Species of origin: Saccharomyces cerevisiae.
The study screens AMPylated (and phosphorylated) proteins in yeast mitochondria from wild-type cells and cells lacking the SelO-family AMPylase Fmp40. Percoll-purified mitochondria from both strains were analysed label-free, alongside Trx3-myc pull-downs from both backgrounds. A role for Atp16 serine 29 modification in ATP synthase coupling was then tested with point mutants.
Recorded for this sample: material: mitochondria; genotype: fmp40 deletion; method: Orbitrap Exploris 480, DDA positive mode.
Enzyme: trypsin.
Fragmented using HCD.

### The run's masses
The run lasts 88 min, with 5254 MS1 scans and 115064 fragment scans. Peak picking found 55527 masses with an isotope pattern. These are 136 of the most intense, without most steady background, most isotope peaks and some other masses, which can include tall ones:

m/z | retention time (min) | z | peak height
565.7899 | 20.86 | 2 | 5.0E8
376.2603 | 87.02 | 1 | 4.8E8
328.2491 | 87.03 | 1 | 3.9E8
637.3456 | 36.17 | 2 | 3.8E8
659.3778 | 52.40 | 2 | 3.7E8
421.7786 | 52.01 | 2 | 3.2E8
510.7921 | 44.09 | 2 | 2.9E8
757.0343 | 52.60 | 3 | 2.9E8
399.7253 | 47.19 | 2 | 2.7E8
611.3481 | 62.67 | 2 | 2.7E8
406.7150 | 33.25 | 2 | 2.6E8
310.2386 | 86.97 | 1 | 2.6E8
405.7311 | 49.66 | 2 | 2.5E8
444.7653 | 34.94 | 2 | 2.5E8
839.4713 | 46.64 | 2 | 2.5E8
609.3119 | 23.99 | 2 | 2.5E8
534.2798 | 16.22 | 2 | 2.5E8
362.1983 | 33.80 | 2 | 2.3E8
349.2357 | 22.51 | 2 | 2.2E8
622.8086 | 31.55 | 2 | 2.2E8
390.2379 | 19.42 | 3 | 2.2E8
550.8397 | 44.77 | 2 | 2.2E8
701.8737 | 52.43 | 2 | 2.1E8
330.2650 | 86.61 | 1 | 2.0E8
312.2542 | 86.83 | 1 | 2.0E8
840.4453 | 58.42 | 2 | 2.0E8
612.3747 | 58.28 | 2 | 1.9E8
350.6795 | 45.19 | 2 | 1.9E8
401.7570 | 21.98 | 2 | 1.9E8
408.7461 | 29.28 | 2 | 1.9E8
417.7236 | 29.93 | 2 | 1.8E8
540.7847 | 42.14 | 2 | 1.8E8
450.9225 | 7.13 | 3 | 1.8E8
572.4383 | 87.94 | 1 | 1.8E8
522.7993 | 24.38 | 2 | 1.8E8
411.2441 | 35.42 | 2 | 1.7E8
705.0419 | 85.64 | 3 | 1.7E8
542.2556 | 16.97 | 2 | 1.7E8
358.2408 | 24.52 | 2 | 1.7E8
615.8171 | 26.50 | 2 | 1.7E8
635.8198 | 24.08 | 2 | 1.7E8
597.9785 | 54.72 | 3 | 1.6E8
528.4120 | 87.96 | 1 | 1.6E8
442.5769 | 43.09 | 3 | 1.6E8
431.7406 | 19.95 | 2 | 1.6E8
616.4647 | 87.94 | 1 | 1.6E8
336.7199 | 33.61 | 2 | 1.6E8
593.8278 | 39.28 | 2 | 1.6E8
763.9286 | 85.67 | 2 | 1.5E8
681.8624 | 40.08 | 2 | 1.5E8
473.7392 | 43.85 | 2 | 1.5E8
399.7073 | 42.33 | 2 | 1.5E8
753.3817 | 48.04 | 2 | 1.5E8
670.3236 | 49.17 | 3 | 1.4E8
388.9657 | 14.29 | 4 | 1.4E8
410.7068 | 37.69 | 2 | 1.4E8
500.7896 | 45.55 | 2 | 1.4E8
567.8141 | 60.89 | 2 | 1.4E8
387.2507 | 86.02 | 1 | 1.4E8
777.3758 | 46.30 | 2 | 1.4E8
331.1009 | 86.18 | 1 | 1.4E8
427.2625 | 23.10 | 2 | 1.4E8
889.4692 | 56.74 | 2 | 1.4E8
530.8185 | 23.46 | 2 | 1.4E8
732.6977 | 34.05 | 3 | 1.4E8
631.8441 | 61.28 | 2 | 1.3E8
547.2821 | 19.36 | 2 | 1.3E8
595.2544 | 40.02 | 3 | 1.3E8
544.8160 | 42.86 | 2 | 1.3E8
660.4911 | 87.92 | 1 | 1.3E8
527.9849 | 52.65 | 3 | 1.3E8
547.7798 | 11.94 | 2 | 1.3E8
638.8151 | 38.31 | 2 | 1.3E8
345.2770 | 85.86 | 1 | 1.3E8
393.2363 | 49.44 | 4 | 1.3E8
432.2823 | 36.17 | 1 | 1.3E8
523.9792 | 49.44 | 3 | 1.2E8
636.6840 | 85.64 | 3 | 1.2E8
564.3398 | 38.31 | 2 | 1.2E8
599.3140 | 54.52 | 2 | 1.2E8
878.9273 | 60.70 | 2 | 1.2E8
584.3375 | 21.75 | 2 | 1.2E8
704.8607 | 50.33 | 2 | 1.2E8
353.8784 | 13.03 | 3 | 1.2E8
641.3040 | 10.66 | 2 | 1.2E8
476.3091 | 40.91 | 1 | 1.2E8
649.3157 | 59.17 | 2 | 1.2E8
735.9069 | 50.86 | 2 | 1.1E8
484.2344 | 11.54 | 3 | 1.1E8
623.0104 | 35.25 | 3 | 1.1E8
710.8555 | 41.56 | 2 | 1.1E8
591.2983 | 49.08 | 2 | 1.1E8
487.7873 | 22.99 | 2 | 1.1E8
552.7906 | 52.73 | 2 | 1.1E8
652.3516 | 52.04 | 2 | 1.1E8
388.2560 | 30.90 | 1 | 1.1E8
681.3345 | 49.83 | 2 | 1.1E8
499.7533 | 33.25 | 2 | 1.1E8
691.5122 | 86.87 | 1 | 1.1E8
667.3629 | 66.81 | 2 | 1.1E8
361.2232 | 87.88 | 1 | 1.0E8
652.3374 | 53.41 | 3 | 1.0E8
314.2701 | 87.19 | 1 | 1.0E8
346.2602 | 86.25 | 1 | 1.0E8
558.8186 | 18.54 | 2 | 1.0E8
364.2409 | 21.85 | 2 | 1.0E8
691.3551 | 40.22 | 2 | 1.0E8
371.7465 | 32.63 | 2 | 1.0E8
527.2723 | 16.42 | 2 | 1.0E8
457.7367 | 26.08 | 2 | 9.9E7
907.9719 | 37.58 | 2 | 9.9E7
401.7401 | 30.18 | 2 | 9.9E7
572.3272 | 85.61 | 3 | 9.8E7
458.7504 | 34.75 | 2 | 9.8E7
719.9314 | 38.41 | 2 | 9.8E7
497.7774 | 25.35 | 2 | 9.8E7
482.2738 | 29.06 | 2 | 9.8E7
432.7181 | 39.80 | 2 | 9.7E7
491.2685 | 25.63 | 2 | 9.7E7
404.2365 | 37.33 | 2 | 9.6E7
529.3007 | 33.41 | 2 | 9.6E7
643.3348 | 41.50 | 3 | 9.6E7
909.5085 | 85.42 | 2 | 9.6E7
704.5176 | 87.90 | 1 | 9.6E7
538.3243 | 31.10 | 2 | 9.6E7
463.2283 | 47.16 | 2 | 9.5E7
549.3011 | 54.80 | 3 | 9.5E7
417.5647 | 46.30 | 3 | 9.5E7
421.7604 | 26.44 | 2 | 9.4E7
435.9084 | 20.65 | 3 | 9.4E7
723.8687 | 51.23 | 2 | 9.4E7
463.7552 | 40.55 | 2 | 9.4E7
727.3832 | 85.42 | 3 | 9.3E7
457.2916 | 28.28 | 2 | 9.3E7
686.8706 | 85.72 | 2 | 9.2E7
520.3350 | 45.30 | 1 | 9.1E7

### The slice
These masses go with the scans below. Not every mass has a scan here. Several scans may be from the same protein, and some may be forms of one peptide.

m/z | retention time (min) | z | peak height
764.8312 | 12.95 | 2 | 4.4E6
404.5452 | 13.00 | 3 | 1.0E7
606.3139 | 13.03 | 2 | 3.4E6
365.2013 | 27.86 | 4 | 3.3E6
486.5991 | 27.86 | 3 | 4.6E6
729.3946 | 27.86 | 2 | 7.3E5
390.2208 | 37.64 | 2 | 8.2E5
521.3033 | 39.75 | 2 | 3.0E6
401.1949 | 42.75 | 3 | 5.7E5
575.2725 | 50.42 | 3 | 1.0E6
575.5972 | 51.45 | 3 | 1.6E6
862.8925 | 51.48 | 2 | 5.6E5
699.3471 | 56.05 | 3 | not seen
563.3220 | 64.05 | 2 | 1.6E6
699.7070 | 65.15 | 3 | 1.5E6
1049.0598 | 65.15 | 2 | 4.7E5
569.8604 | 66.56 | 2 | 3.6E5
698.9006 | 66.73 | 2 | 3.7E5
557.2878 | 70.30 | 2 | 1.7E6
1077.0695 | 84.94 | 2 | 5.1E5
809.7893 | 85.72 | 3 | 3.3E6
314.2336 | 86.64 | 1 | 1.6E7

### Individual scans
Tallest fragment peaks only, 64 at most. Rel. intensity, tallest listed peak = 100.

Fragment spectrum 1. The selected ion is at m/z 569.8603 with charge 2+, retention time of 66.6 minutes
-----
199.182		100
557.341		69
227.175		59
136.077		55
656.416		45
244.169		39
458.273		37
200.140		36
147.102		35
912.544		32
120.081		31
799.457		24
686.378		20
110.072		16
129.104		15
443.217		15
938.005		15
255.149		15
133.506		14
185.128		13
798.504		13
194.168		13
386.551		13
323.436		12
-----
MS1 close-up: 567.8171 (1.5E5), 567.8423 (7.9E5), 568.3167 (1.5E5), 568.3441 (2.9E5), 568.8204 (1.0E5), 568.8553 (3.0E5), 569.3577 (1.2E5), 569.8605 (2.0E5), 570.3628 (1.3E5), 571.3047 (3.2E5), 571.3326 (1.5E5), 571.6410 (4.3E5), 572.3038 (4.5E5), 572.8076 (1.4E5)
Top candidate: LIILVDDLPK, good
From: Acetyl-coenzyme A synthetase 1 (ACS1, Q01574)
Ions assigned:
  244.17 y2
  686.38 y6
  799.46 y7
  912.54 y8
  227.18 b2
  129.10 y1-H2O
  199.18 a2
  443.22 int. LVDD

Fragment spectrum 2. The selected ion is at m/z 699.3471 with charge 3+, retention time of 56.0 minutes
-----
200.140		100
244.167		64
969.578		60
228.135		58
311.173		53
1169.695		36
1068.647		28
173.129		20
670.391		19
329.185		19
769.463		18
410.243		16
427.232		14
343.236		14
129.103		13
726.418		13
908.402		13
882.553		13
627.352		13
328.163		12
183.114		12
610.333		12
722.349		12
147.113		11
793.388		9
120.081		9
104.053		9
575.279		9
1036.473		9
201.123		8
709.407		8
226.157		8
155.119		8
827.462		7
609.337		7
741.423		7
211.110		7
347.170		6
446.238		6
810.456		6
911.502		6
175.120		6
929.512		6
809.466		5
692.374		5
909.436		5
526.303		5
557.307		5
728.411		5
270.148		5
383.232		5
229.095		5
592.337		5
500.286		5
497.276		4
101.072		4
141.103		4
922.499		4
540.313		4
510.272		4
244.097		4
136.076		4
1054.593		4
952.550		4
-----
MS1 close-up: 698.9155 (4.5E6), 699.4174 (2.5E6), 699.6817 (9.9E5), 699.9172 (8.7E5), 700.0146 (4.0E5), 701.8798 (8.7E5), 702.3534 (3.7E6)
Top candidate: KGSQGVIASTMQDAFEVGDR, firm
From: Probable NADPH:adrenodoxin oxidoreductase, mitochondrial (ARH1, P48360)
Ions assigned:
  175.12 y1
  347.17 y3
  446.24 y4
  575.28 y5
  722.35 y6
  793.39 y7
  1036.47 y9
  557.31 b6
  670.39 b7
  741.42 b8
  929.51 b10
  270.15 b6-H2O++
  810.46 b9-H2O
  911.50 b10-H2O
  101.07 immonium Q
  104.05 immonium M
  120.08 immonium F

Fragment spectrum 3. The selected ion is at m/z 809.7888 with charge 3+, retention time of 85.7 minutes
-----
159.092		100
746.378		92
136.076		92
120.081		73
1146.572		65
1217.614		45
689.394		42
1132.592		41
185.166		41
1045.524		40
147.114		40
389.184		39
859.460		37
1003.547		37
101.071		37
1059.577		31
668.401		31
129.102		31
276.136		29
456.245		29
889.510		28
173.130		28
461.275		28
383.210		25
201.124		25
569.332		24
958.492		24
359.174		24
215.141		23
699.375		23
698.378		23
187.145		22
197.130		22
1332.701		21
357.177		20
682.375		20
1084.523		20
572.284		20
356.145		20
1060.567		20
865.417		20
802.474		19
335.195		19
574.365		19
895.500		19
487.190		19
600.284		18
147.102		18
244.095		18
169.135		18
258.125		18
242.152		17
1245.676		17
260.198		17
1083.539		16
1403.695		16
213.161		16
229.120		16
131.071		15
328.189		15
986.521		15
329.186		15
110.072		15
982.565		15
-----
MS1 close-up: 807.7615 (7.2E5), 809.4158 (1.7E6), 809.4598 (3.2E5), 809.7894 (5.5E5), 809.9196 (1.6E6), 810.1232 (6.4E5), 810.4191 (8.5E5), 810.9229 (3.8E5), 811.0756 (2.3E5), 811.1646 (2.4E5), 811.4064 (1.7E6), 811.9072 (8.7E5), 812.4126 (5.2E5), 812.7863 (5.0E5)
Top candidate: VIQDLVVSGALSLENSIDLSNIK, firm
From: Probable NADPH:adrenodoxin oxidoreductase, mitochondrial (ARH1, P48360)
Ions assigned:
  147.11 y1
  260.20 y2
  461.28 y4
  574.37 y5
  689.39 y6
  802.47 y7
  889.51 y8
  1003.55 y9
  1132.59 y10
  1245.68 y11
  1332.70 y12
  213.16 b2
  456.25 b4
  569.33 b5
  668.40 b6
  982.57 b10
  129.10 y1-H2O
  986.52 y9-NH3
  185.17 a2
  242.15 int. GAL
  328.19 int. DLV
  329.19 int. SGAL
  357.18 int. IQD
  101.07 immonium Q
Apparently also in the isolation window: LTWATSFESFLSTK, charge 2, m/z 809.42; its peaks: b2 215.14, y3 335.20, y8 958.49, y9 1045.52, y10 1146.57, y11 1217.61, y12 1403.70

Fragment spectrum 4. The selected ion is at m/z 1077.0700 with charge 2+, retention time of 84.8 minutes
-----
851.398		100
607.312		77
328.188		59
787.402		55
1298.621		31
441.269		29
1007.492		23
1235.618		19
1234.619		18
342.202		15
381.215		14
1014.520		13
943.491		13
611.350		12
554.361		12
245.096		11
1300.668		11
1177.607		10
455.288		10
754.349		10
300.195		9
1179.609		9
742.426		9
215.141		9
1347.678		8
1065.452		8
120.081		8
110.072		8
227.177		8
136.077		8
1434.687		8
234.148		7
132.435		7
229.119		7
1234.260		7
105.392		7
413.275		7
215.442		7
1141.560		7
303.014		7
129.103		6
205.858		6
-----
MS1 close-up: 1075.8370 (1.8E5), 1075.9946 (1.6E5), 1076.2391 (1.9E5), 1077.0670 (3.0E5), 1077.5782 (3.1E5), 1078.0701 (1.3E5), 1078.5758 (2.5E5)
Top candidate: VDLLITSLGYAGVPM(ox)PEFSK, firm
From: Probable NADPH:adrenodoxin oxidoreductase, mitochondrial (ARH1, P48360)
Ions assigned:
  234.15 y2
  381.22 y3
  607.31 y5
  754.35 y6
  851.40 y7
  1007.49 y9
  1298.62 y12
  328.19 b3
  441.27 b4
  554.36 b5
  742.43 b7
  129.10 y1-H2O
  787.40 y7-CH4SO
  943.49 y9-CH4SO
  1234.62 y12-CH4SO
  300.20 a3
  413.28 a4
  215.14 int. IT
  227.18 int. LL
  229.12 int. DL
  245.10 int. PM(ox)
  342.20 int. DLL
  455.29 int. DLLI
  120.08 immonium F
  136.08 immonium Y
  1235.62 y12-CH4SO isotope

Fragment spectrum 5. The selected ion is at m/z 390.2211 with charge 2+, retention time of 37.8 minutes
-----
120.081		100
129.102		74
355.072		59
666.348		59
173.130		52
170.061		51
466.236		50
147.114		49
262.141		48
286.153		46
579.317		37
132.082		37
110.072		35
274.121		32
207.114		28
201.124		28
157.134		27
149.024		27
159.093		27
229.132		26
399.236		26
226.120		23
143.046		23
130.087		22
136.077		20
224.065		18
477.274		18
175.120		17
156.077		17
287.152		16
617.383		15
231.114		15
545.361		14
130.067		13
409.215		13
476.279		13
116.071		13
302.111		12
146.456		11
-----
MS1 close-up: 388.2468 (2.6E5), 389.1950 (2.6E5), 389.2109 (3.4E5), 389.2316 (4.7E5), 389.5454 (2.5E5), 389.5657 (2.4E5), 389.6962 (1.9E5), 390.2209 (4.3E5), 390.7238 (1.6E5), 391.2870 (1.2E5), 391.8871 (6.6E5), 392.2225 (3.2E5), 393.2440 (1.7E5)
Top candidate: LSIGFDK, firm
From: Probable NADPH:adrenodoxin oxidoreductase, mitochondrial (ARH1, P48360)
Ions assigned:
  147.11 y1
  262.14 y2
  409.22 y3
  466.24 y4
  579.32 y5
  666.35 y6
  201.12 b2
  129.10 y1-H2O
  130.09 y1-NH3
  173.13 a2
  120.08 immonium F

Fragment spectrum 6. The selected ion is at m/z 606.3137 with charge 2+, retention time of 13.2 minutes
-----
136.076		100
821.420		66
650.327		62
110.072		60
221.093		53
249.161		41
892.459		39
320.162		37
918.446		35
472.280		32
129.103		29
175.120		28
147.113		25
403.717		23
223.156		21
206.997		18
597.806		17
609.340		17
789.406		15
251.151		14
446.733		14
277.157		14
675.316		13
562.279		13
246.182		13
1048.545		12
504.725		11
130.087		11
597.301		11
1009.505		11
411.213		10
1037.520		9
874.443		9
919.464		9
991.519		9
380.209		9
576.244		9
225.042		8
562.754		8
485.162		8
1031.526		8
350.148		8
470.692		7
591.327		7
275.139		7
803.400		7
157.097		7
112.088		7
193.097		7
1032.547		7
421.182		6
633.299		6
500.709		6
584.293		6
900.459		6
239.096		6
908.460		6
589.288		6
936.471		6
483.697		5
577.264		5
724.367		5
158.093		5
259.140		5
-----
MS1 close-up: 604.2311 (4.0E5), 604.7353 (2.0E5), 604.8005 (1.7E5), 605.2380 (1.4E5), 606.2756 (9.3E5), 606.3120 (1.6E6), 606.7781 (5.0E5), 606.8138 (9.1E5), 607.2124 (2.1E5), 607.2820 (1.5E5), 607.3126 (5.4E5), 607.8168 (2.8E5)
Top candidate: YGVAPDHPEVK, good
From: Probable NADPH:adrenodoxin oxidoreductase, mitochondrial (ARH1, P48360)
Ions assigned:
  147.11 y1
  246.18 y2
  472.28 y4
  609.34 y5
  724.37 y6
  821.42 y7
  411.21 y7++
  892.46 y8
  446.73 y8++
  991.52 y9
  1048.55 y10
  221.09 b2
  320.16 b3
  129.10 y1-H2O
  130.09 y1-NH3
  591.33 y5-H2O
  803.40 y7-H2O
  874.44 y8-H2O
  1031.53 y10-NH3
  193.10 a2
  597.30 precursor-H2O++
  157.10 int. GV
  350.15 int. PDH
  421.18 int. APDH
  576.24 int. PDHPE
  675.32 int. PDHPEV
  110.07 immonium H
  136.08 immonium Y

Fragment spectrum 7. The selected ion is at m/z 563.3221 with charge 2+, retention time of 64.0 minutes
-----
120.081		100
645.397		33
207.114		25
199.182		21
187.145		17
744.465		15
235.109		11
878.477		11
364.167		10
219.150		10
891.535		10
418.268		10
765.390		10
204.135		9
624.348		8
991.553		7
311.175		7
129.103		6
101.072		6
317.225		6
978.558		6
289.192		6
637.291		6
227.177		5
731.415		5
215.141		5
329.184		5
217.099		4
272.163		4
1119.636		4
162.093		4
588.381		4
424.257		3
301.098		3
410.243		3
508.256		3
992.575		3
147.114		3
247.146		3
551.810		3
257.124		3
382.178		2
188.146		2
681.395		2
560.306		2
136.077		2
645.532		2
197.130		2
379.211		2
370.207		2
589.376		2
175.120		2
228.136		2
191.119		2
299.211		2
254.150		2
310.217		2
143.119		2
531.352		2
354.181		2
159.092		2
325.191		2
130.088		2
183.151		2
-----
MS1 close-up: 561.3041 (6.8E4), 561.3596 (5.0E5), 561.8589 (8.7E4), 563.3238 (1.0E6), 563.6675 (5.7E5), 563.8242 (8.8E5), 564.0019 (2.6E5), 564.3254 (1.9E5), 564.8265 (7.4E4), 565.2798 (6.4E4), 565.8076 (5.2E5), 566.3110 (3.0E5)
Top candidate: FSFVGGITIGK, firm
From: Probable NADPH:adrenodoxin oxidoreductase, mitochondrial (ARH1, P48360)
Ions assigned:
  147.11 y1
  204.14 y2
  418.27 y4
  531.35 y5
  588.38 y6
  645.40 y7
  744.47 y8
  891.54 y9
  978.56 y10
  235.11 b2
  382.18 b3
  129.10 y1-H2O
  130.09 y1-NH3
  299.21 y3-H2O
  217.10 b2-H2O
  364.17 b3-H2O
  207.11 a2
  354.18 a3
  187.15 int. IT-CO
  197.13 int. IT-H2O
  215.14 int. IT
  219.15 int. FV-CO
  228.14 int. GGI
  247.15 int. FV
  254.15 int. GIT-H2O
  272.16 int. GIT
  329.18 int. GGIT
  120.08 immonium F
  188.15 int. IT-CO isotope

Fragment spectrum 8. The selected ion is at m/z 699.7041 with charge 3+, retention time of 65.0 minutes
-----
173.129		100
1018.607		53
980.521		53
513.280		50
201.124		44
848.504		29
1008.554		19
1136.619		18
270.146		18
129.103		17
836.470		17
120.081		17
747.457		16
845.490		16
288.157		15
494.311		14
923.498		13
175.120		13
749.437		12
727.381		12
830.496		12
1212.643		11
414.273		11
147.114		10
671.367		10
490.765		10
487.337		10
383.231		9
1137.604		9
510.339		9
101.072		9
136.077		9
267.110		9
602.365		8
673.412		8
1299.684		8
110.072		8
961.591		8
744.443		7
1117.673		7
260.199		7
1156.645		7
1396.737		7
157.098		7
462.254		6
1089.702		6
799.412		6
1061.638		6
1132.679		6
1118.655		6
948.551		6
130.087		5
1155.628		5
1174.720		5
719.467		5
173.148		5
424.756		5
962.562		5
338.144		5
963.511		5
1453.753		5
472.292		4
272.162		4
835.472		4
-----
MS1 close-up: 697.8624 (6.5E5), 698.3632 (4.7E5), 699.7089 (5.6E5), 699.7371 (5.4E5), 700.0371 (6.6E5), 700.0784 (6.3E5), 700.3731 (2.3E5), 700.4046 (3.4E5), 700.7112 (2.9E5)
Top candidate: TVSIVGSGPSGFYTAYHLLK, good
From: Probable NADPH:adrenodoxin oxidoreductase, mitochondrial (ARH1, P48360)
Ions assigned:
  147.11 y1
  260.20 y2
  510.34 y4
  673.41 y5
  744.44 y6
  845.49 y7
  1008.55 y8
  1155.63 y9
  1212.64 y10
  1299.68 y11
  1396.74 y12
  1453.75 y13
  727.38 y13++
  799.41 y15++
  201.12 b2
  288.16 b3
  129.10 y1-H2O
  130.09 y1-NH3
  1137.60 y9-H2O
  270.15 b3-H2O
  383.23 b4-H2O
  173.13 a2
  157.10 int. VG
  110.07 immonium H
  120.08 immonium F
  136.08 immonium Y

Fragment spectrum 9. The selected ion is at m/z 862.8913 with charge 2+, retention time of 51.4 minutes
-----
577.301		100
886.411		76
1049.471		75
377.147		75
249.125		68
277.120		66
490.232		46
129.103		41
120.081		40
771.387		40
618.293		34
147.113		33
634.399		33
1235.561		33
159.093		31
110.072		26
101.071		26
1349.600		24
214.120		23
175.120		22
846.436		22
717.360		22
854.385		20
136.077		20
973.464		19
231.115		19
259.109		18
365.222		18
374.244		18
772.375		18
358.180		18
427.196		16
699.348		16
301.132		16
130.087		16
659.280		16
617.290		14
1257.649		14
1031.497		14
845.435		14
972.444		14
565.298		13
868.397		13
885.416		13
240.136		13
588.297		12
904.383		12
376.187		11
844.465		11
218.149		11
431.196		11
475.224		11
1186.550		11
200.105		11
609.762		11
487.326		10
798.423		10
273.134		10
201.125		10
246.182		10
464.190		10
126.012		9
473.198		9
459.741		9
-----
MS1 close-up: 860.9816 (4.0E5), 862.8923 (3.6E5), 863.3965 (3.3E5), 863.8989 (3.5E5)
Top candidate: EFVNWYN(deam)GHPDFAK, firm
From: Probable NADPH:adrenodoxin oxidoreductase, mitochondrial (ARH1, P48360)
Ions assigned:
  147.11 y1
  218.15 y2
  365.22 y3
  577.30 y5
  771.39 y7
  886.41 y8
  1049.47 y9
  1235.56 y10
  1349.60 y11
  277.12 b2
  376.19 b3
  490.23 b4
  129.10 y1-H2O
  130.09 y1-NH3
  201.13 y2-NH3
  868.40 y8-H2O
  609.76 y10-NH3++
  259.11 b2-H2O
  358.18 b3-H2O
  473.20 b4-NH3
  659.28 b5-NH3
  249.13 a2
  854.39 precursor-NH3++
  214.12 int. VN
  273.13 int. NW-CO
  301.13 int. NW
  431.20 int. PDFA
  110.07 immonium H
  120.08 immonium F
  136.08 immonium Y
  159.09 immonium W

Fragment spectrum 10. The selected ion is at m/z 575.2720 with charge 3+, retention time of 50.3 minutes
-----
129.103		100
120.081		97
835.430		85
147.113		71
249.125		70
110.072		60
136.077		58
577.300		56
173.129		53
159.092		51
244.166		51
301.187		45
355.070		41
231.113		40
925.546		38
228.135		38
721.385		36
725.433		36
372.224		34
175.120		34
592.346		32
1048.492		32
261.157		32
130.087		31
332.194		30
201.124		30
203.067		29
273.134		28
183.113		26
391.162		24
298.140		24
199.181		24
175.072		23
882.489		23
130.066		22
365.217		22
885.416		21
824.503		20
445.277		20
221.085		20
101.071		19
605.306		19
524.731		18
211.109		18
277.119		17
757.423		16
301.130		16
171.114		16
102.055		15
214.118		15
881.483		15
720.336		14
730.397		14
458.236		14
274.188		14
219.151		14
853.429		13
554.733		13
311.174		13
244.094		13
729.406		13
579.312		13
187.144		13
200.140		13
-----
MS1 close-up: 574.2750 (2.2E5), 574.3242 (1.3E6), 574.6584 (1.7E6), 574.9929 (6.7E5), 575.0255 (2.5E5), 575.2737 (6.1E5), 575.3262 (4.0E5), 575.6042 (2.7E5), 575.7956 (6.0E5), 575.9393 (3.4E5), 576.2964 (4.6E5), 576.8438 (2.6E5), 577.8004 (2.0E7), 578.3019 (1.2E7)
Compared with scan 9, this peptide measures about 0.97 Da lighter. Shared peaks include scan 9's b2, y1, y3 and y5. Shifted by that mass: that scan's y9 to 1048.49.
Top candidate: EFVNWYNGHPDFAK, good
From: Probable NADPH:adrenodoxin oxidoreductase, mitochondrial (ARH1, P48360)
Ions assigned:
  147.11 y1
  365.22 y3
  183.11 y3++
  577.30 y5
  885.42 y8
  1048.49 y9
  277.12 b2
  129.10 y1-H2O
  130.09 y1-NH3
  200.14 y2-H2O
  201.12 y2-NH3
  102.06 a1
  249.13 a2
  110.07 immonium H
  120.08 immonium F
  136.08 immonium Y
  159.09 immonium W
Apparently also in the isolation window: DSINEFLANK, charge 2, m/z 575.79; its peaks: b2 203.07, y2 261.16, y3 332.19, y4 445.28, y5 592.35, y6 721.39, y7 835.43

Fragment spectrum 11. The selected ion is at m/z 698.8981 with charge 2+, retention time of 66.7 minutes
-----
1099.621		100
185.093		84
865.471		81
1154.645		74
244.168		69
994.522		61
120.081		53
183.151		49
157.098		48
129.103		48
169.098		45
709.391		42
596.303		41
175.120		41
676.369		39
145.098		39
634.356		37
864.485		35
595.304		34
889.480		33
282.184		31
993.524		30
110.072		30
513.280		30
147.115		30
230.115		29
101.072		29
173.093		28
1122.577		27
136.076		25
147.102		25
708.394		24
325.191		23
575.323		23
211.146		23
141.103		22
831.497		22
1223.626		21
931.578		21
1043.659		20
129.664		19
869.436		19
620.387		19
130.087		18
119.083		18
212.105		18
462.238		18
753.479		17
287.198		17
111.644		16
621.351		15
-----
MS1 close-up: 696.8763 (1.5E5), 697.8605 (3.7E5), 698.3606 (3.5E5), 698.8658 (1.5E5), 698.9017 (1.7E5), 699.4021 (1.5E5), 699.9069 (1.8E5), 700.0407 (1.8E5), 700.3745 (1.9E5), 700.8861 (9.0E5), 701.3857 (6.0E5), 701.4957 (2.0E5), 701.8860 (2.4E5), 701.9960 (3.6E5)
Top candidate: SPIPLNVTIWEK, firm
From: Probable NADPH:adrenodoxin oxidoreductase, mitochondrial (ARH1, P48360)
Ions assigned:
  147.12 y1
  462.24 y3
  575.32 y4
  676.37 y5
  889.48 y7
  1099.62 y9
  185.09 b2
  129.10 y1-H2O
  130.09 y1-NH3
  157.10 a2
  325.19 int. PLN

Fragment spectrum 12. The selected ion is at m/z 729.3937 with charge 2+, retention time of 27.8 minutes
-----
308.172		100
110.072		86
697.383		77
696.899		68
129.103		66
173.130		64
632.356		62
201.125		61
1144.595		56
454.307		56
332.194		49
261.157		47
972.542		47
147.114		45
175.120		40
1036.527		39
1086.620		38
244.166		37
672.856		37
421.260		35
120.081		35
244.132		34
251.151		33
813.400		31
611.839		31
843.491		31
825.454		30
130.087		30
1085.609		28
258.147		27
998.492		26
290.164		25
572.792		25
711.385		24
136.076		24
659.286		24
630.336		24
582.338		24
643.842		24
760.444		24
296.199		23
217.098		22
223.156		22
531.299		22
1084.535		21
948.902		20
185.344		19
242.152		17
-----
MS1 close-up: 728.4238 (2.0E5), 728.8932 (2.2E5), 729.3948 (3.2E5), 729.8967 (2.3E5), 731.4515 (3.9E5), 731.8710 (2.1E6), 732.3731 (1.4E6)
Compared with scan 5, this peptide measures about 678.35 Da heavier. Shared peaks include scan 5's b2 and y1. Shifted by that mass: scan 5's y4 to 1144.60 (y10 here).
Top candidate: LSIGFDKDHIANK, firm
From: Probable NADPH:adrenodoxin oxidoreductase, mitochondrial (ARH1, P48360)
Ions assigned:
  147.11 y1
  261.16 y2
  332.19 y3
  582.34 y5
  825.45 y7
  1144.60 y10
  572.79 y10++
  672.86 y12++
  201.13 b2
  129.10 y1-H2O
  130.09 y1-NH3
  244.13 y2-NH3
  296.20 b3-H2O
  173.13 a2
  258.15 int. SIG
  110.07 immonium H
  120.08 immonium F

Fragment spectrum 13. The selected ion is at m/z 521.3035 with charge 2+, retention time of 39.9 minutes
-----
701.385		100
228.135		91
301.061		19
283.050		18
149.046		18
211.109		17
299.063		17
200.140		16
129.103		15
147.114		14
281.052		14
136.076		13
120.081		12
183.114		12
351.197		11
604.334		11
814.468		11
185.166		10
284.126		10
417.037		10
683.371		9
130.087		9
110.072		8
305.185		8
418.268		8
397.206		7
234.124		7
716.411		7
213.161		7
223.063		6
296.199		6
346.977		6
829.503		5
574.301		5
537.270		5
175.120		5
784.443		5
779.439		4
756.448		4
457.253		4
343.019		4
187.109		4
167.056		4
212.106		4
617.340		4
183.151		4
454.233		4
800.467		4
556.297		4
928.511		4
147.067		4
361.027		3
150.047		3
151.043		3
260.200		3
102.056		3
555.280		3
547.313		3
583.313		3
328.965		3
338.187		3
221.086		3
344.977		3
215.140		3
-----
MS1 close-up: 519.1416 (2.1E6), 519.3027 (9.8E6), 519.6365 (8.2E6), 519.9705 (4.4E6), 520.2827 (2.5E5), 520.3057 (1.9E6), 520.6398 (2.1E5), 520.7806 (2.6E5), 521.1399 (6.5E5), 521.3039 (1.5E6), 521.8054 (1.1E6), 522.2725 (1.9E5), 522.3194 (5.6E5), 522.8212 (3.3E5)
Top candidate: LNIPGELGTK, firm
From: Probable NADPH:adrenodoxin oxidoreductase, mitochondrial (ARH1, P48360)
Ions assigned:
  147.11 y1
  305.19 y3
  418.27 y4
  547.31 y5
  604.33 y6
  701.39 y7
  351.20 y7++
  814.47 y8
  928.51 y9
  228.14 b2
  129.10 y1-H2O
  130.09 y1-NH3
  683.37 y7-H2O
  211.11 b2-NH3
  200.14 a2
  284.13 int. PGE
  454.23 int. PGELG
  555.28 int. PGELGT
  102.06 immonium E

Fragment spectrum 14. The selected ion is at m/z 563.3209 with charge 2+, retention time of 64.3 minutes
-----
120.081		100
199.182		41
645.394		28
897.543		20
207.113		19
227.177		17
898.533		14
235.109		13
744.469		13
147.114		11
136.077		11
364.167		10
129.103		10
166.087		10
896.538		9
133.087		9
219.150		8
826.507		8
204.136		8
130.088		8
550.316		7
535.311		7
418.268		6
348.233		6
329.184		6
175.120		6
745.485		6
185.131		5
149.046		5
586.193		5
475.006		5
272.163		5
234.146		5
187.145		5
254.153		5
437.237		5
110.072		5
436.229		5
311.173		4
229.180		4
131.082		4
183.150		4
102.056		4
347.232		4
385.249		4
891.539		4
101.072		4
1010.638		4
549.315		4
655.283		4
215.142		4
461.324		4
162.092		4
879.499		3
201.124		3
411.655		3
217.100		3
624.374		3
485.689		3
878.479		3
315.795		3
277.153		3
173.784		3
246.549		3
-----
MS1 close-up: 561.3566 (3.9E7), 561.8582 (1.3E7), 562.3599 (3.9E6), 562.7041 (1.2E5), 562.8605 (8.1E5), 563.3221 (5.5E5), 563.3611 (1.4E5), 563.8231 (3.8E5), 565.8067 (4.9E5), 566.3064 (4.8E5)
Same precursor as scan 7 and at about the same time. Shared peaks include scan 7's b2, y1, y2, y4, y7, y8 and y9.
Top candidate: FSFVGGITIGK, firm
From: Probable NADPH:adrenodoxin oxidoreductase, mitochondrial (ARH1, P48360)
Ions assigned:
  147.11 y1
  204.14 y2
  418.27 y4
  645.39 y7
  744.47 y8
  891.54 y9
  235.11 b2
  129.10 y1-H2O
  130.09 y1-NH3
  217.10 b2-H2O
  364.17 b3-H2O
  207.11 a2
  187.15 int. IT-CO
  215.14 int. IT
  254.15 int. GIT-H2O
  272.16 int. GIT
  329.18 int. GGIT
  385.25 int. GITI
  120.08 immonium F

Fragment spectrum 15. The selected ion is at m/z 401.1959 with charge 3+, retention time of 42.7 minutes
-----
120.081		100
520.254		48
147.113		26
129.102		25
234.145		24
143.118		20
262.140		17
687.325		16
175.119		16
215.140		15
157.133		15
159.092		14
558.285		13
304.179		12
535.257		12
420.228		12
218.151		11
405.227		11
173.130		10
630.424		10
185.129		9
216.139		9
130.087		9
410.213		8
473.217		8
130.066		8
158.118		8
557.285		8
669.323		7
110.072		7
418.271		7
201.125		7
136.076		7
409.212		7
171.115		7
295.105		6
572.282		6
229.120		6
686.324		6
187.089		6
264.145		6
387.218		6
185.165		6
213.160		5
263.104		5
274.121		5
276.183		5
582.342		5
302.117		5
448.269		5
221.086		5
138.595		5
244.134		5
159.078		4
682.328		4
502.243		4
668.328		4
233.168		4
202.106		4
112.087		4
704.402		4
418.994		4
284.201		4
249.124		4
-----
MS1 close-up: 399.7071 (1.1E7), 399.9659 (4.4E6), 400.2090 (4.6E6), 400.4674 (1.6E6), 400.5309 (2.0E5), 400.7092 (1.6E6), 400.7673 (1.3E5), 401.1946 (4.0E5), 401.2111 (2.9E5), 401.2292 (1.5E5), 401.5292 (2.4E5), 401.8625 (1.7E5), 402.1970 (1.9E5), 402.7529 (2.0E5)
Top candidate: RFTDFDWSK, firm
From: Probable NADPH:adrenodoxin oxidoreductase, mitochondrial (ARH1, P48360)
Ions assigned:
  147.11 y1
  234.15 y2
  420.23 y3
  535.26 y4
  682.33 y5
  304.18 b2
  405.23 b3
  520.25 b4
  129.10 y1-H2O
  130.09 y1-NH3
  216.14 y2-H2O
  202.11 y3-NH3++
  387.22 b3-H2O
  502.24 b4-H2O
  276.18 a2
  249.12 int. FT
  263.10 int. DF
  274.12 int. WS
  302.12 int. DW
  112.09 immonium R-NH3
  120.08 immonium F
  159.09 immonium W

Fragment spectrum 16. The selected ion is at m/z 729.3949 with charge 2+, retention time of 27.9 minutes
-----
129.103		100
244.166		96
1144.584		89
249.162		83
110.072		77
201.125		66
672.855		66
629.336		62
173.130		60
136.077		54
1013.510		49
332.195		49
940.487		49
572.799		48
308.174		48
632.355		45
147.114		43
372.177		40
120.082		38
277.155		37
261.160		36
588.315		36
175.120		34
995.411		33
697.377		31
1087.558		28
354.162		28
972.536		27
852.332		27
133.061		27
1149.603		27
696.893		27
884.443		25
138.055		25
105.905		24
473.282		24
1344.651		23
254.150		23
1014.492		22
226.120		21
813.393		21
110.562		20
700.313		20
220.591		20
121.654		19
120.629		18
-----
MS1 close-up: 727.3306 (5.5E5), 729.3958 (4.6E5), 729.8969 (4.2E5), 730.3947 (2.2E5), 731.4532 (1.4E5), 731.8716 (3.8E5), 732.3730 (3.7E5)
Same precursor as scan 12 and at about the same time. Shared peaks include that scan's b2, y1, y2, y3, y10, y10++ and y12++.
Top candidate: LSIGFDKDHIANK, firm
From: Probable NADPH:adrenodoxin oxidoreductase, mitochondrial (ARH1, P48360)
Ions assigned:
  147.11 y1
  261.16 y2
  332.20 y3
  697.38 y6
  940.49 y8
  1087.56 y9
  1144.58 y10
  572.80 y10++
  629.34 y11++
  672.86 y12++
  201.13 b2
  1013.51 b9
  129.10 y1-H2O
  173.13 a2
  110.07 immonium H
  120.08 immonium F

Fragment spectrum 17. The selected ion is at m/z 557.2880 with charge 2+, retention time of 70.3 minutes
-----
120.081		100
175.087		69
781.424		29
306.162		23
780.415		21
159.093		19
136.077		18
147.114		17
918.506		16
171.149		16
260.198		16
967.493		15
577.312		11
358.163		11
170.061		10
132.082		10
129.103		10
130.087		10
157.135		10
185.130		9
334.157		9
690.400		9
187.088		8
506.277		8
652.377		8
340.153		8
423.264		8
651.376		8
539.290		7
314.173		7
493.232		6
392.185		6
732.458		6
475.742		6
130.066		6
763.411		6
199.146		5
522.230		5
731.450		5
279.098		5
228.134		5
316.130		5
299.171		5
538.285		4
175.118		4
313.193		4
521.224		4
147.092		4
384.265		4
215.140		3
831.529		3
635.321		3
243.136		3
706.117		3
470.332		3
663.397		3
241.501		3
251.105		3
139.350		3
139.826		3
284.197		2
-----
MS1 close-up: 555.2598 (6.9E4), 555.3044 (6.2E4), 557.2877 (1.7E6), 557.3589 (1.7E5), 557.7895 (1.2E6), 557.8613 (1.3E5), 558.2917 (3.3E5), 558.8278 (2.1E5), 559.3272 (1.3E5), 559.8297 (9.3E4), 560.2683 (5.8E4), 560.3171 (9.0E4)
Top candidate: FWELDYLK, firm
From: Probable NADPH:adrenodoxin oxidoreductase, mitochondrial (ARH1, P48360)
Ions assigned:
  147.11 y1
  260.20 y2
  423.26 y3
  538.29 y4
  651.38 y5
  780.42 y6
  334.16 b2
  129.10 y1-H2O
  130.09 y1-NH3
  306.16 a2
  340.15 int. ELD-H2O
  358.16 int. ELD
  392.19 int. LDY
  521.22 int. ELDY
  120.08 immonium F
  136.08 immonium Y
  159.09 immonium W

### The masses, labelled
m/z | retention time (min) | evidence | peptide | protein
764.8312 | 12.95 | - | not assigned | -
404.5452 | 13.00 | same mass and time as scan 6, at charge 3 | YGVAPDHPEVK | ARH1
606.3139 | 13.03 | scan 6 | YGVAPDHPEVK | ARH1
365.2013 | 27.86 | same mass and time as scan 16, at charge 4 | LSIGFDKDHIANK | ARH1
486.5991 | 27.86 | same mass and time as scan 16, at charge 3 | LSIGFDKDHIANK | ARH1
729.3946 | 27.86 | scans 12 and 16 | LSIGFDKDHIANK | ARH1
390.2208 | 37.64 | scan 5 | LSIGFDK | ARH1
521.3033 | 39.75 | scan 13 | LNIPGELGTK | ARH1
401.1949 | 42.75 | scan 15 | RFTDFDWSK | ARH1
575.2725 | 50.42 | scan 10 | EFVNWYNGHPDFAK | ARH1
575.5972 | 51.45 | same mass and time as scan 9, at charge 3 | EFVNWYN(deam)GHPDFAK | ARH1
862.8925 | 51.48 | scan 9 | EFVNWYN(deam)GHPDFAK | ARH1
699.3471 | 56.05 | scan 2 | KGSQGVIASTMQDAFEVGDR | ARH1
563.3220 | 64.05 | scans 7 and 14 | FSFVGGITIGK | ARH1
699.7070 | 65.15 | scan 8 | TVSIVGSGPSGFYTAYHLLK | ARH1
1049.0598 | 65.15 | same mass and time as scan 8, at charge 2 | TVSIVGSGPSGFYTAYHLLK | ARH1
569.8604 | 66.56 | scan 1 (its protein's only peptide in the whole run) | LIILVDDLPK | ACS1 (rests on one peptide)
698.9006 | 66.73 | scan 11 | SPIPLNVTIWEK | ARH1
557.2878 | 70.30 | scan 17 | FWELDYLK | ARH1
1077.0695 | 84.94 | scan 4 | VDLLITSLGYAGVPM(ox)PEFSK | ARH1
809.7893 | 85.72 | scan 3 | VIQDLVVSGALSLENSIDLSNIK | ARH1
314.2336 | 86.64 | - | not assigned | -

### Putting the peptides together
- Scans 2, 3, 4, 5, 6, 7, 8, 9, 10, 11, 12, 13, 14, 15, 16 and 17: 13 peptides of Probable NADPH:adrenodoxin oxidoreductase, mitochondrial (ARH1, P48360). These scans cover residues 17-36, 38-49, 59-69, 92-102, 128-137, 144-157, 160-168, 305-312, 355-387 and 410-452 of its 493 residues.